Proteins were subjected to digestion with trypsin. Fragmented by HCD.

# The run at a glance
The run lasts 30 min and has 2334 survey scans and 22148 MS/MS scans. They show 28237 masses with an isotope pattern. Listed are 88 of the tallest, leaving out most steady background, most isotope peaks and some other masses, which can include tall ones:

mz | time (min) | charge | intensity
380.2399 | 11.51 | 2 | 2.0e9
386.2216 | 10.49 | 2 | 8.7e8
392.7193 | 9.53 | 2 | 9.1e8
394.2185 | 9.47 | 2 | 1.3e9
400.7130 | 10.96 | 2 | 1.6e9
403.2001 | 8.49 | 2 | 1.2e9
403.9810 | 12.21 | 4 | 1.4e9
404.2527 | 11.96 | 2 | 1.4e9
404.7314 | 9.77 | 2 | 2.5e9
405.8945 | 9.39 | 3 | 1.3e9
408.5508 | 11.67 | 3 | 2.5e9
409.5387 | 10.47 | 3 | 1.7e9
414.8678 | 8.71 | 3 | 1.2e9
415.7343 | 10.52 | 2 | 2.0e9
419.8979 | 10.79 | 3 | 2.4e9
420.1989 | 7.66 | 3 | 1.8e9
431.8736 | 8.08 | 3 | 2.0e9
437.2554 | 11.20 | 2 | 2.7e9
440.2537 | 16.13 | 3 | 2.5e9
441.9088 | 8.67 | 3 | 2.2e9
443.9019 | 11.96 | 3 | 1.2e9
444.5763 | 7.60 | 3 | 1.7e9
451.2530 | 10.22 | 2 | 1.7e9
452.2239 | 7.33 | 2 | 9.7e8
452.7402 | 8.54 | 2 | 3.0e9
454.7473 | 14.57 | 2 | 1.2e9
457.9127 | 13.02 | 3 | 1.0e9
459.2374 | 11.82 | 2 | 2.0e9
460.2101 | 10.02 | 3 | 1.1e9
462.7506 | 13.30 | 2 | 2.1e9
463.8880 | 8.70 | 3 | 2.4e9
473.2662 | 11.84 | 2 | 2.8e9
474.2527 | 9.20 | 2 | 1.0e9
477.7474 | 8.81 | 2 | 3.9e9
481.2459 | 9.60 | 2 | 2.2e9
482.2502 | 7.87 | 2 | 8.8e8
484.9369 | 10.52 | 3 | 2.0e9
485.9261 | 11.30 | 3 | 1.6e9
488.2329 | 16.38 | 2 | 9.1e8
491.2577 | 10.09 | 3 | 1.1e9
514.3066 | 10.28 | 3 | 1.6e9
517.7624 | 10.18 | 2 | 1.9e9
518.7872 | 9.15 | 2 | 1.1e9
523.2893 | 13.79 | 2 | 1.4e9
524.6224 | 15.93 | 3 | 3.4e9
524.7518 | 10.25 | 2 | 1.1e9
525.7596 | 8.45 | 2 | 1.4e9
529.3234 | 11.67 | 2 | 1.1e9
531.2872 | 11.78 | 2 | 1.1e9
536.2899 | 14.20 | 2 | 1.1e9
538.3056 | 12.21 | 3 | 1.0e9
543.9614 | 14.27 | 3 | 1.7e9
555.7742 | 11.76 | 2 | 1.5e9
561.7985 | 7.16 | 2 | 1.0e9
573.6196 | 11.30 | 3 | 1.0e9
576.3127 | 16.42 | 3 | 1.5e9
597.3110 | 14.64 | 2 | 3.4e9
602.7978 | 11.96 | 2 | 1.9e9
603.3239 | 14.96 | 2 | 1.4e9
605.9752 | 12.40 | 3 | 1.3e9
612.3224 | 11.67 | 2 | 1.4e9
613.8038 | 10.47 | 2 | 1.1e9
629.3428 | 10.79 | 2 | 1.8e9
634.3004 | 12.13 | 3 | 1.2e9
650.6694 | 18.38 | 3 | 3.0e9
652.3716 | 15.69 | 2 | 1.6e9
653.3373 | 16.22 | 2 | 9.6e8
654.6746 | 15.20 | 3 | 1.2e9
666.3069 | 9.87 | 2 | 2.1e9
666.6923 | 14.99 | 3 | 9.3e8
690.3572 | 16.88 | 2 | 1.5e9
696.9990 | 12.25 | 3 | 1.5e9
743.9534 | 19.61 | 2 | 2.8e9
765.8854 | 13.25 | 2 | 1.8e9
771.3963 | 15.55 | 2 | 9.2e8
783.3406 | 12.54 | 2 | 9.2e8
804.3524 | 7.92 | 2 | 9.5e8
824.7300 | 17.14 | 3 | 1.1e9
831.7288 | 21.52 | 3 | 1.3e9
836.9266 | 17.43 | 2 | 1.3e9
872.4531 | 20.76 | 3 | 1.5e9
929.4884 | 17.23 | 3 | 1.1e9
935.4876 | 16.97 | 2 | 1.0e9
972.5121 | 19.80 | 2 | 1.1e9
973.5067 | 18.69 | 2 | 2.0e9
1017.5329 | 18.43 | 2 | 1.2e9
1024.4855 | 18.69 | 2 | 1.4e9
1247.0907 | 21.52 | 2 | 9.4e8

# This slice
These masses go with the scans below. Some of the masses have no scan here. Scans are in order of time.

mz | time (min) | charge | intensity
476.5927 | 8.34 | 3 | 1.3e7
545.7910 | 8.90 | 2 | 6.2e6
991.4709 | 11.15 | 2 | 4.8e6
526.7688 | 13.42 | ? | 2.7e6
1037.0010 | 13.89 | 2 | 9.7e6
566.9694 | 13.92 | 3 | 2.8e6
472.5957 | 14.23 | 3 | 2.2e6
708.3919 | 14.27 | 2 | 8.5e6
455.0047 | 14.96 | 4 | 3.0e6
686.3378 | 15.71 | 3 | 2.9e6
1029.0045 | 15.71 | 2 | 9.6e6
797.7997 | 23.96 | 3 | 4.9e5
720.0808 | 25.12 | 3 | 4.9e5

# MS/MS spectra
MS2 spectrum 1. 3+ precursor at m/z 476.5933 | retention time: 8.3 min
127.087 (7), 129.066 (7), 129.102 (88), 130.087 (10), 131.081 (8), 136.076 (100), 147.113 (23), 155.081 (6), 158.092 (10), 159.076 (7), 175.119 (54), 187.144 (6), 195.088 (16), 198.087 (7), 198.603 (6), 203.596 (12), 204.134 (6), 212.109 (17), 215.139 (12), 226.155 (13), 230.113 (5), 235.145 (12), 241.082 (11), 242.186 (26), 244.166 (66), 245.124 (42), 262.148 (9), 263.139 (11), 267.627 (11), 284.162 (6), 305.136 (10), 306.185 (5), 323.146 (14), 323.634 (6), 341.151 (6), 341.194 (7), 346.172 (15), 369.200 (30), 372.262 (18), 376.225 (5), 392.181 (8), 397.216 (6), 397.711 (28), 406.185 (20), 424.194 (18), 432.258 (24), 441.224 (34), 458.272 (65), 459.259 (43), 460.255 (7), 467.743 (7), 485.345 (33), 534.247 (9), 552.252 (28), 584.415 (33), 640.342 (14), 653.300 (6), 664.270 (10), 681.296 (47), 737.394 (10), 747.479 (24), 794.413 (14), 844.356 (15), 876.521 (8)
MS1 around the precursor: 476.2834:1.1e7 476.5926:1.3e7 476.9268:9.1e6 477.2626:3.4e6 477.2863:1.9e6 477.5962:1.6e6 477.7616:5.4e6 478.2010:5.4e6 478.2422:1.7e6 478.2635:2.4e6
Explained peaks: 136.076 imm. Y, 129.102 y1-H2O, 244.166 y2, 681.296 b6, 485.345 y4, 584.415 y5, 552.252 b5, 242.186 int LK, 747.479 y6, 147.113 y1, 406.185 b4-H2O, 372.262 y3, 424.194 b4, 195.088 b2, 844.356 b7, 323.146 b3, 226.155 y2-H2O, 235.145 int YV-CO, 203.596 b4-H2O++, 263.139 int YV, 267.627 b5-H2O++, 130.087 y1-NH3, 664.270 b6-NH3, 305.136 b3-H2O, 534.247 b5-H2O, 876.521 y7, 392.181 int EYV, 341.151 b6++, 653.300 a6, 376.225 int YVL, 230.113 int QT
Rank 1: HGQTQEYVLKPK
Estimated confidence: confident, 99%

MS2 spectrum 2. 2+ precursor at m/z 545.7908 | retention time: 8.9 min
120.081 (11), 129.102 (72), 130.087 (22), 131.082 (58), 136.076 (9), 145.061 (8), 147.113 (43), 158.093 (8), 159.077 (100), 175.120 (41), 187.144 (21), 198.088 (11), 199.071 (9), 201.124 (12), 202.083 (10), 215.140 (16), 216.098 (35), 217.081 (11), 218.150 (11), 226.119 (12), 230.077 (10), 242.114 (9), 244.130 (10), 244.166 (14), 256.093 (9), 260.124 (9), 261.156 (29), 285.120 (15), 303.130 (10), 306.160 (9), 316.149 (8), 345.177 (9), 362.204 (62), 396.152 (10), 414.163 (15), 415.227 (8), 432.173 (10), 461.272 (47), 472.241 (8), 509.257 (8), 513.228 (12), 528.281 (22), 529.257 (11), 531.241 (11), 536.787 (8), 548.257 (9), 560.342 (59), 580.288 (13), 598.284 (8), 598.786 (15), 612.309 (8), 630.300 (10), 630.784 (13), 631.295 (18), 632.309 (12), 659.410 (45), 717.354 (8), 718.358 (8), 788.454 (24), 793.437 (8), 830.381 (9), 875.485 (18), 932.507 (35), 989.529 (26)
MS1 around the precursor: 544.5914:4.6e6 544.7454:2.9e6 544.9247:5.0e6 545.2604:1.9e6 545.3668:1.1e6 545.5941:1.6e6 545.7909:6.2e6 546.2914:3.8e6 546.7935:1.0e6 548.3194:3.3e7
Explained peaks: 159.077 b2, 129.102 y1-H2O, 362.204 y3, 560.342 y5, 131.082 a2, 461.272 y4, 659.410 y6, 147.113 y1, 216.098 b3, 932.507 y9, 261.156 y2, 989.529 y10, 788.454 y7, 130.087 y1-NH3, 875.485 y8, 414.163 b5-H2O, 285.120 b4-H2O, 513.228 b6-H2O, 201.124 int VT, 531.241 b6, 217.081 int SE, 198.088 b3-H2O, 303.130 b4, 432.173 b5, 244.130 y2-NH3, 202.083 int GGS, 345.177 y3-NH3, 199.071 int SE-H2O, 316.149 int SEV, 145.061 int GS, 536.787 precursor-H2O++
Rank 1: TGGSEVVVTNK
Estimated confidence: confident, 99%

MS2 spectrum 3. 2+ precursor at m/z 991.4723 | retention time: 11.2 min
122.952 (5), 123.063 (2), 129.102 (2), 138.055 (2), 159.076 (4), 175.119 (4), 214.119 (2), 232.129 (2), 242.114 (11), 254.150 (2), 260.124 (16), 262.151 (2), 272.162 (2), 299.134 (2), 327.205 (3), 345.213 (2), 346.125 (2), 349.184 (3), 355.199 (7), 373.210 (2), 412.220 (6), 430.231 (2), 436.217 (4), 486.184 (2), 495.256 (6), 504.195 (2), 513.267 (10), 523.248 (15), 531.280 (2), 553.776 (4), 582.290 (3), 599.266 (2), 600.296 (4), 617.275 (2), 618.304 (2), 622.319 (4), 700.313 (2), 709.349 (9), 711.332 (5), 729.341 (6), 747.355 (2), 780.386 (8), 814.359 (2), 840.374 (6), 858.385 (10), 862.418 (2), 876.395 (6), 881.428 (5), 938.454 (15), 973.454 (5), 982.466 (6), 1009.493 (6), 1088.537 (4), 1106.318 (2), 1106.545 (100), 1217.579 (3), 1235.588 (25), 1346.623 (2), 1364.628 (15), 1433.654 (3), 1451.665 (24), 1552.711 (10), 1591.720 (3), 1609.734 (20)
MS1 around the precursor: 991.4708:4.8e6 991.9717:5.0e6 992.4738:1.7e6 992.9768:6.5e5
Explained peaks: 1106.545 y12, 1235.588 y13, 1451.665 y15, 1609.734 y17, 260.124 b3, 1364.628 y14, 523.248 y5, 938.454 y10, 242.114 b3-H2O, 858.385 b9-H2O, 1552.711 y16, 513.267 b6-H2O, 709.349 y7, 780.386 y8, 355.199 b4-H2O, 412.220 b5-H2O, 729.341 b8-H2O, 876.395 b9, 1009.493 y11, 982.466 precursor-H2O++, 881.428 y9, 973.454 b10, 1088.537 y12-H2O, 622.319 y6, 436.217 y4, 600.296 b7-H2O, 175.119 y1, 553.776 y12++, 159.076 b2, 1591.720 y17-H2O, 1217.579 y13-H2O, 349.184 y3, 1433.654 y15-H2O, 531.280 b6, 1346.623 y14-H2O, 430.231 b5, 254.150 int GTL-H2O, 373.210 b4, 345.213 a4, 262.151 y2, 747.355 b8, 346.125 int SEE, 272.162 int GTL, 232.129 a3
Rank 1: TGTLGTSEEPAGTASVSSSSR
Estimated confidence: confident, 99%

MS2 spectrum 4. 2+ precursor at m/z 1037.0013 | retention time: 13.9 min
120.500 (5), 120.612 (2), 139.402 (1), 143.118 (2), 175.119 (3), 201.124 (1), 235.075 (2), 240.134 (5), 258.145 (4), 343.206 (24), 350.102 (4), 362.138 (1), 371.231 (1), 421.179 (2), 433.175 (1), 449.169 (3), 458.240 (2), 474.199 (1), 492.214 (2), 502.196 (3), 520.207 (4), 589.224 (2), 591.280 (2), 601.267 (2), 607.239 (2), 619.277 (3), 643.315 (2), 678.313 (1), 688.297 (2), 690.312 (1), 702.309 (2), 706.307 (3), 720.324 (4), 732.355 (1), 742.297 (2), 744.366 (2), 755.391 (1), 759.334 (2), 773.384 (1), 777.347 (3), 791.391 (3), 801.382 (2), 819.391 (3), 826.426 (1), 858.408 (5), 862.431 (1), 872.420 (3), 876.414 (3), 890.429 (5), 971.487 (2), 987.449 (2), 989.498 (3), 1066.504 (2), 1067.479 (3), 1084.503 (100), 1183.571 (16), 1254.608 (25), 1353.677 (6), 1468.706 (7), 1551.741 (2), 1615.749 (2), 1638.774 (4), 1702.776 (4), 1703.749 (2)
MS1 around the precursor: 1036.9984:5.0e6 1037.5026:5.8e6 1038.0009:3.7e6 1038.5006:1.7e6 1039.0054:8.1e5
Explained peaks: 1084.503 y10, 1254.608 y12, 343.206 y3, 1183.571 y11, 1468.706 y14, 1353.677 y13, 890.429 b9, 240.134 b3-H2O, 858.408 y8, 350.102 int SM(ox)D, 720.324 b7, 1702.776 y16, 1638.774 y16-CH4SO, 258.145 b3, 819.391 b8, 1067.479 y10-NH3, 449.169 int SM(ox)DV, 989.498 b10, 872.420 b9-H2O, 175.119 y1, 643.315 y6, 801.382 b8-H2O, 702.309 b7-H2O, 971.487 b10-H2O, 744.366 y7, 458.240 y4, 1551.741 y15-CH4SO, 235.075 int SM(ox), 987.449 y9, 755.391 b8-CH4SO, 862.431 a9, 362.138 int M(ox)DV, 371.231 b4, 433.175 int M(ox)DVA, 201.124 b2
Rank 1: LSGISM(ox)DVAVPENTGQDPAR
Estimated confidence: confident, 99%

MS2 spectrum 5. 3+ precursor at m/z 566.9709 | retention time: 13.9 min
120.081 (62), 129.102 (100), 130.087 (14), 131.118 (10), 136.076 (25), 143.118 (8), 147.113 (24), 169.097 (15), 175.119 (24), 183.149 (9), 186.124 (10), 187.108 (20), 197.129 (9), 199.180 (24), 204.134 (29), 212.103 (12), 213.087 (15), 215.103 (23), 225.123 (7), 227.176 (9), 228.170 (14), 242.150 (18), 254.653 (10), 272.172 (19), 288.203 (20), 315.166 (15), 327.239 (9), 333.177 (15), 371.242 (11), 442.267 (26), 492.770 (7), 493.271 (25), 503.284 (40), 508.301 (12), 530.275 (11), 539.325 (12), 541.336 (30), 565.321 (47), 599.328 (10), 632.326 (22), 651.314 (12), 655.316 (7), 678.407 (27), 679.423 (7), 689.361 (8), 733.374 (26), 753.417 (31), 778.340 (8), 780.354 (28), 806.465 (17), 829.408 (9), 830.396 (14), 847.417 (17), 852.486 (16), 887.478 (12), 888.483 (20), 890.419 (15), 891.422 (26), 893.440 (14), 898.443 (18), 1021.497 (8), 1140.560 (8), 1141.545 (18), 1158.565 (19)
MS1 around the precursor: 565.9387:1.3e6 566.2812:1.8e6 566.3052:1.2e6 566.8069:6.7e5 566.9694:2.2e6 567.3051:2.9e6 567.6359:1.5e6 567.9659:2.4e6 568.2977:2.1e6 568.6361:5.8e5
Explained peaks: 129.102 y1-H2O, 503.284 y5, 753.417 b7, 541.336 b5, 204.134 y2, 733.374 y7, 442.267 b4, 147.113 y1, 215.103 b2, 632.326 y6, 187.108 a2, 1158.565 y11, 1141.545 y11-NH3, 847.417 y8, 852.486 b8, 333.177 y3, 315.166 y3-H2O, 130.087 y1-NH3, 830.396 y8-NH3, 186.124 y2-H2O, 327.239 int VKV, 829.408 y8-H2O, 1140.560 y11-H2O
Rank 1: VDVKVPDVNTEGLEGK
Estimated confidence: confident, 99%

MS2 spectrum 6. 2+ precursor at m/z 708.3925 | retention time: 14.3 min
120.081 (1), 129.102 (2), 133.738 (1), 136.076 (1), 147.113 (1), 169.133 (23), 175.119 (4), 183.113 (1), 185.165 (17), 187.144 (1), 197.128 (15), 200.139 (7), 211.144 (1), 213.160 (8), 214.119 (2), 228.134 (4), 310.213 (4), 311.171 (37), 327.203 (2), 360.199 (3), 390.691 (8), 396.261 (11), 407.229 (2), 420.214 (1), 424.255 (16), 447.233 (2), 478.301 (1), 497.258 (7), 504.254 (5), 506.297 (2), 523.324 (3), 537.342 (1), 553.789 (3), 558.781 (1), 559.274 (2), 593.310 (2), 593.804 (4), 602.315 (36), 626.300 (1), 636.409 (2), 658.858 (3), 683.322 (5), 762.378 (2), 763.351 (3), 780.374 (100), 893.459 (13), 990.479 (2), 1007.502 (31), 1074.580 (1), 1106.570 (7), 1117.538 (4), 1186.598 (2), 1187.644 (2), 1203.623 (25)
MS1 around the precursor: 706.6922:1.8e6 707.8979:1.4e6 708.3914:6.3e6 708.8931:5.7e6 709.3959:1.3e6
Explained peaks: 780.374 y7, 311.171 int PVN, 602.315 y11++, 1007.502 y9, 1203.623 y11, 169.133 int PV-CO, 185.165 a2, 424.255 int LPVN, 197.128 int PV, 893.459 y8, 213.160 b2, 390.691 y7++, 497.258 y4, 1106.570 y10, 200.139 int NL-CO, 683.322 y6, 504.254 y9++, 593.804 y11-NH3++, 310.213 b3, 175.119 y1, 228.134 int NL, 763.351 y7-NH3, 658.858 y12++, 523.324 b5, 360.199 y3, 553.789 y10++, 990.479 y9-NH3, 593.310 y11-H2O++, 636.409 b6, 447.233 y8++, 214.119 int VN, 506.297 b5-NH3, 327.203 int VNL, 1186.598 y11-NH3, 626.300 y5, 211.144 int LP
Rank 1: VLPVNLPGEHGQR
Estimated confidence: tentative, 50%
Also possible: VIPVNLPGEHGQR, tentative, 50%
The I/L forms fit the peaks equally well.

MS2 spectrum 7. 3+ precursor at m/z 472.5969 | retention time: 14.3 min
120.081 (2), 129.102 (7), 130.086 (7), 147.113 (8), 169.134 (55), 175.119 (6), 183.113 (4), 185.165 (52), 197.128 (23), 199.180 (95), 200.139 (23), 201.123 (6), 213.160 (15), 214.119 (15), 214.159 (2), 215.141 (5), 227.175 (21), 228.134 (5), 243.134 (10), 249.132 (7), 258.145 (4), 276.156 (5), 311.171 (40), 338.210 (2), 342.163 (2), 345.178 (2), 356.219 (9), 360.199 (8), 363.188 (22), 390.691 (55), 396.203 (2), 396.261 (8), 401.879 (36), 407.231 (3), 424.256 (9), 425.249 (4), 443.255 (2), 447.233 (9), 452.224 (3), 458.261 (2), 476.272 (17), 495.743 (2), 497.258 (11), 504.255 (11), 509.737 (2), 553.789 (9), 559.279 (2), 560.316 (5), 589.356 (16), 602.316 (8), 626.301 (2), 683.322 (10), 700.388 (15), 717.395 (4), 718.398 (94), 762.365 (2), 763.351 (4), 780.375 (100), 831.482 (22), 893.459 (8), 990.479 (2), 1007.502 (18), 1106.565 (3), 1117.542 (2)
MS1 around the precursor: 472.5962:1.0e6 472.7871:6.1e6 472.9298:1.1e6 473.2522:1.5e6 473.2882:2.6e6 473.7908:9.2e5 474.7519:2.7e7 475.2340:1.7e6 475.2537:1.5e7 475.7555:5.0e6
Explained peaks: 780.375 y7, 390.691 y7++, 185.165 a2, 311.171 int PVN, 401.879 y11+++, 1007.502 y9, 213.160 b2, 504.255 y9++, 497.258 y4, 683.322 y6, 553.789 y10++, 447.233 y8++, 424.256 int LPVN, 360.199 y3, 893.459 y8, 602.316 y11++, 249.132 y4++, 175.119 y1, 763.351 y7-NH3, 1106.565 y10, 626.301 y5, 342.163 y6++, 495.743 y9-NH3++, 762.365 y7-H2O, 990.479 y9-NH3
Rank 1: VLPVNLPGEHGQR
Estimated confidence: tentative, 50%
Also possible: VIPVNLPGEHGQR, tentative, 50%
The I/L forms fit the peaks equally well.

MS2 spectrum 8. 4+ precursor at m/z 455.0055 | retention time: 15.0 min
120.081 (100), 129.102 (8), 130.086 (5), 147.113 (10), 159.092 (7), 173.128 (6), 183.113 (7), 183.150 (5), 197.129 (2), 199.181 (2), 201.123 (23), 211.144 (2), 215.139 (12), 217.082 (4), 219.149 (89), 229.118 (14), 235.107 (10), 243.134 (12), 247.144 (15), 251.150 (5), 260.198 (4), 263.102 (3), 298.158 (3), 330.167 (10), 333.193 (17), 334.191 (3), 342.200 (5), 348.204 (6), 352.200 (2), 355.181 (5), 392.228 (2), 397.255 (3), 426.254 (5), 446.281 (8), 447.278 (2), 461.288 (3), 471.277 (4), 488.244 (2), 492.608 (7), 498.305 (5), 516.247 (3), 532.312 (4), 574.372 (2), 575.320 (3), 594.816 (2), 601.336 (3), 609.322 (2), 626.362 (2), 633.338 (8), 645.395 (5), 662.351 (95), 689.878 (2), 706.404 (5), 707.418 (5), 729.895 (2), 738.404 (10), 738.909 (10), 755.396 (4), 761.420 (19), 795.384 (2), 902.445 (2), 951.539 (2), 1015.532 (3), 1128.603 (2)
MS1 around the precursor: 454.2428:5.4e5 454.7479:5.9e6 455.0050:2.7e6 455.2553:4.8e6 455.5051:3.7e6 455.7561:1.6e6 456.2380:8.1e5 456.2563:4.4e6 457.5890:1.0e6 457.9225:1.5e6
Explained peaks: 243.134 b2, 215.139 a2, 738.909 y12++ iso1, 738.404 y12++, 147.113 y1, 633.338 y10++, 129.102 y1-H2O, 492.608 y12+++, 342.200 b3, 706.404 y12-CH4SO++, 498.305 y4, 130.086 y1-NH3, 260.198 y2, 755.396 y6, 397.255 y3, 1015.532 y8, 601.336 y10-CH4SO++, 902.445 y7, 1128.603 y9, 626.362 y5, 689.878 y11++, 729.895 y12-NH3++
Rank 1: IEVPLHLLM(ox)EQTHLK
Estimated confidence: confident, 99%

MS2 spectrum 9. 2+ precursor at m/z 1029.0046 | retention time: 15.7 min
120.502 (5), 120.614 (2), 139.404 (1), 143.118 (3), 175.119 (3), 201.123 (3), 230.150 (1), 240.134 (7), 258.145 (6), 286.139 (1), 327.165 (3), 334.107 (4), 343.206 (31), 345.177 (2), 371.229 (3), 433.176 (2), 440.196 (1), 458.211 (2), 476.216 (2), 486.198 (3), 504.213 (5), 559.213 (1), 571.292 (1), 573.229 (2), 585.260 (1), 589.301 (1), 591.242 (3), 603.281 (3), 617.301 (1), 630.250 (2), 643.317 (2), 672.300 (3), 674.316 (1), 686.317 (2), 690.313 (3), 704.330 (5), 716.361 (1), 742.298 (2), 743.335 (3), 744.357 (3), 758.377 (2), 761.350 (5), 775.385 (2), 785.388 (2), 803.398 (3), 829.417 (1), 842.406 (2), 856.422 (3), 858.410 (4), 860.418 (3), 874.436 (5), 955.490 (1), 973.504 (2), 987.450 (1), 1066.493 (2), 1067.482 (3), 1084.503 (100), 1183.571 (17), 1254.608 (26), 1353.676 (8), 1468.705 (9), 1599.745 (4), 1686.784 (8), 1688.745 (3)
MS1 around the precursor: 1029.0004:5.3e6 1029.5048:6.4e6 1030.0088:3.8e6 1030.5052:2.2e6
Compared with scan 4, this peptide measures about 15.99 Da lighter. The peaks in common include scan 4's y6, y8, y9, y10, y11, y12, y13 and y14. Shifted by that mass: scan 4's b7 to 704.330, b8 to 803.398, b9 to 874.436, b10 to 973.504, y16 to 1686.784.
Explained peaks: 1084.503 y10, 343.206 y3, 1254.608 y12, 1183.571 y11, 1468.705 y14, 1686.784 y16, 1353.676 y13, 240.134 b3-H2O, 258.145 b3, 874.436 b9, 704.330 b7, 858.410 y8, 334.107 int SMD, 1067.482 y10-NH3, 175.119 y1, 856.422 b9-H2O, 201.123 b2, 803.398 b8, 371.229 b4, 643.317 y6, 686.317 b7-H2O, 433.176 int SMDV, 345.177 int SGIS, 785.388 b8-H2O, 973.504 b10, 1066.493 y10-H2O, 286.139 int DVA, 987.450 y9, 230.150 a3, 589.301 b6, 571.292 b6-H2O, 955.490 b10-H2O
Rank 1: LSGISMDVAVPENTGQDPAR
Estimated confidence: confident, 99%

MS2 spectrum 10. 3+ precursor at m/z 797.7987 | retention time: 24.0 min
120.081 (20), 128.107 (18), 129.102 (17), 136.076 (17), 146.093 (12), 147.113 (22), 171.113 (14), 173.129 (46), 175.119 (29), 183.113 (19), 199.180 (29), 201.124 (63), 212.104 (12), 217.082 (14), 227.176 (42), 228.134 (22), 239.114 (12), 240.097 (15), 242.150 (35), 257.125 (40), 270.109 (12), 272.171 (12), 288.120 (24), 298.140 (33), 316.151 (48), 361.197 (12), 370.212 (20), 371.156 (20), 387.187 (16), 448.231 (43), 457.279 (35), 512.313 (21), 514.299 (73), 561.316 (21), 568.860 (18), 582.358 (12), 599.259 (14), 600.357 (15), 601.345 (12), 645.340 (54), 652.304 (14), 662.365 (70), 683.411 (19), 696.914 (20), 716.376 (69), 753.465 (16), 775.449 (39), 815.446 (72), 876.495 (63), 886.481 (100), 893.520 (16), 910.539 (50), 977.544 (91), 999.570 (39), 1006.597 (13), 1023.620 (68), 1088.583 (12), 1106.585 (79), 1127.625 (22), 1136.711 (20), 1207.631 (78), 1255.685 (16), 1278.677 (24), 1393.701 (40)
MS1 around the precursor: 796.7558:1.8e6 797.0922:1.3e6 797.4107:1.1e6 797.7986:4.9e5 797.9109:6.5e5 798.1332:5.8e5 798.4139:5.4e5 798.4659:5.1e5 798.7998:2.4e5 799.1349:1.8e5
Explained peaks: 886.481 y9, 514.299 y5, 815.446 y8, 716.376 y7, 1023.620 b9, 645.340 y6, 910.539 b8, 227.176 b2, 999.570 y10, 242.150 int AVA, 457.279 y4, 199.180 a2, 1127.625 y11, 147.113 y1, 370.212 int LQQ, 1136.711 b10, 683.411 b6, 129.102 y1-H2O, 1255.685 y12, 1006.597 b9-NH3, 582.358 b5
Rank 1: ILVQQTLNILQQLAVAMGPNVK
Estimated confidence: confident, 99%
Probably co-isolated: VTDATETTITISWR, 2+, precursor 797.41. Ions: 175.119 y1, 201.124 b2, 316.151 b3, 361.197 y2, 387.187 b4, 448.231 y3, 561.316 y4, 662.365 y5, 775.449 y6, 876.495 y7, 977.544 y8, 1106.585 y9, 1207.631 y10, 1278.677 y11, 1393.701 y12

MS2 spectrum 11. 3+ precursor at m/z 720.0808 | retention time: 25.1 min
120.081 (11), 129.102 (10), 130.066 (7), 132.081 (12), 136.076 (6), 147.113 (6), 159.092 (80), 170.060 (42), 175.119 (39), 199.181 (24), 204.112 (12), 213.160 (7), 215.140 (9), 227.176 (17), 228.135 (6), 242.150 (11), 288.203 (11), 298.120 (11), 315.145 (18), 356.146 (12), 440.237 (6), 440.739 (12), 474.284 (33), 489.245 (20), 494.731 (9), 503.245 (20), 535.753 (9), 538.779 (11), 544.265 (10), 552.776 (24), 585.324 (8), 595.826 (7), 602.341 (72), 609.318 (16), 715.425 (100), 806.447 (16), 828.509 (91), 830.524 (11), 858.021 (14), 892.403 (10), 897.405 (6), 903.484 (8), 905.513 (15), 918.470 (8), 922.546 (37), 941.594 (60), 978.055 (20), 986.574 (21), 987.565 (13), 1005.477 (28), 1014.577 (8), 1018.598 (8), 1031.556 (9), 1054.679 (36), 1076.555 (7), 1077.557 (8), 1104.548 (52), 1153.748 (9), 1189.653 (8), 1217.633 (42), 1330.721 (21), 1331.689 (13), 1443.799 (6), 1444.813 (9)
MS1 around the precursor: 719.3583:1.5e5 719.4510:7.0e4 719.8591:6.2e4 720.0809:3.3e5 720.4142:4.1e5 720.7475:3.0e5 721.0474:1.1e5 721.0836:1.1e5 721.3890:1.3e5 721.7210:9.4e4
Explained peaks: 715.425 y5, 828.509 y6, 159.092 imm. W, 602.341 y4, 941.594 y7, 1104.548 b8, 1217.633 b9, 175.119 y1, 922.546 y14++, 1054.679 y8, 474.284 y3, 1005.477 b7, 552.776 b8++, 199.181 int LL-CO, 1330.721 b10, 986.574 y15++, 978.055 y15-NH3++, 503.245 b7++, 315.145 b2, 227.176 int LL, 609.318 b9++, 858.021 y13++, 298.120 b2-NH3, 288.203 y2, 242.150 int LQ, 892.403 b6, 544.265 b8-NH3++, 1153.748 y9, 494.731 b7-NH3++, 1444.813 b11 iso1, 1077.557 a8 iso1, 213.160 int LV, 1076.555 a8, 136.076 imm. Y, 1443.799 b11
Rank 1: WQEYRELVLLLLQWIR
Estimated confidence: confident, 99%

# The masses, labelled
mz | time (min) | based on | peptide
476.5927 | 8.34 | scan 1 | HGQTQEYVLKPK
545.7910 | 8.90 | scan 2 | TGGSEVVVTNK
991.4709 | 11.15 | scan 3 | TGTLGTSEEPAGTASVSSSSR
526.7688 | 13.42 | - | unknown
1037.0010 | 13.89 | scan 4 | LSGISM(ox)DVAVPENTGQDPAR
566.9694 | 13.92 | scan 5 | VDVKVPDVNTEGLEGK
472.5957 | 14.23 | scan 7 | VLPVNLPGEHGQR (I or L uncertain)
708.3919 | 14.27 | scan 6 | VLPVNLPGEHGQR (I or L uncertain)
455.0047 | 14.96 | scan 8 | IEVPLHLLM(ox)EQTHLK
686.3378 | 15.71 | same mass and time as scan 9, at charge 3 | LSGISMDVAVPENTGQDPAR
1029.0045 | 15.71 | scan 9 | LSGISMDVAVPENTGQDPAR
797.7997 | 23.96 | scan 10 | ILVQQTLNILQQLAVAMGPNVK
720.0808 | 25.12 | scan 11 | WQEYRELVLLLLQWIR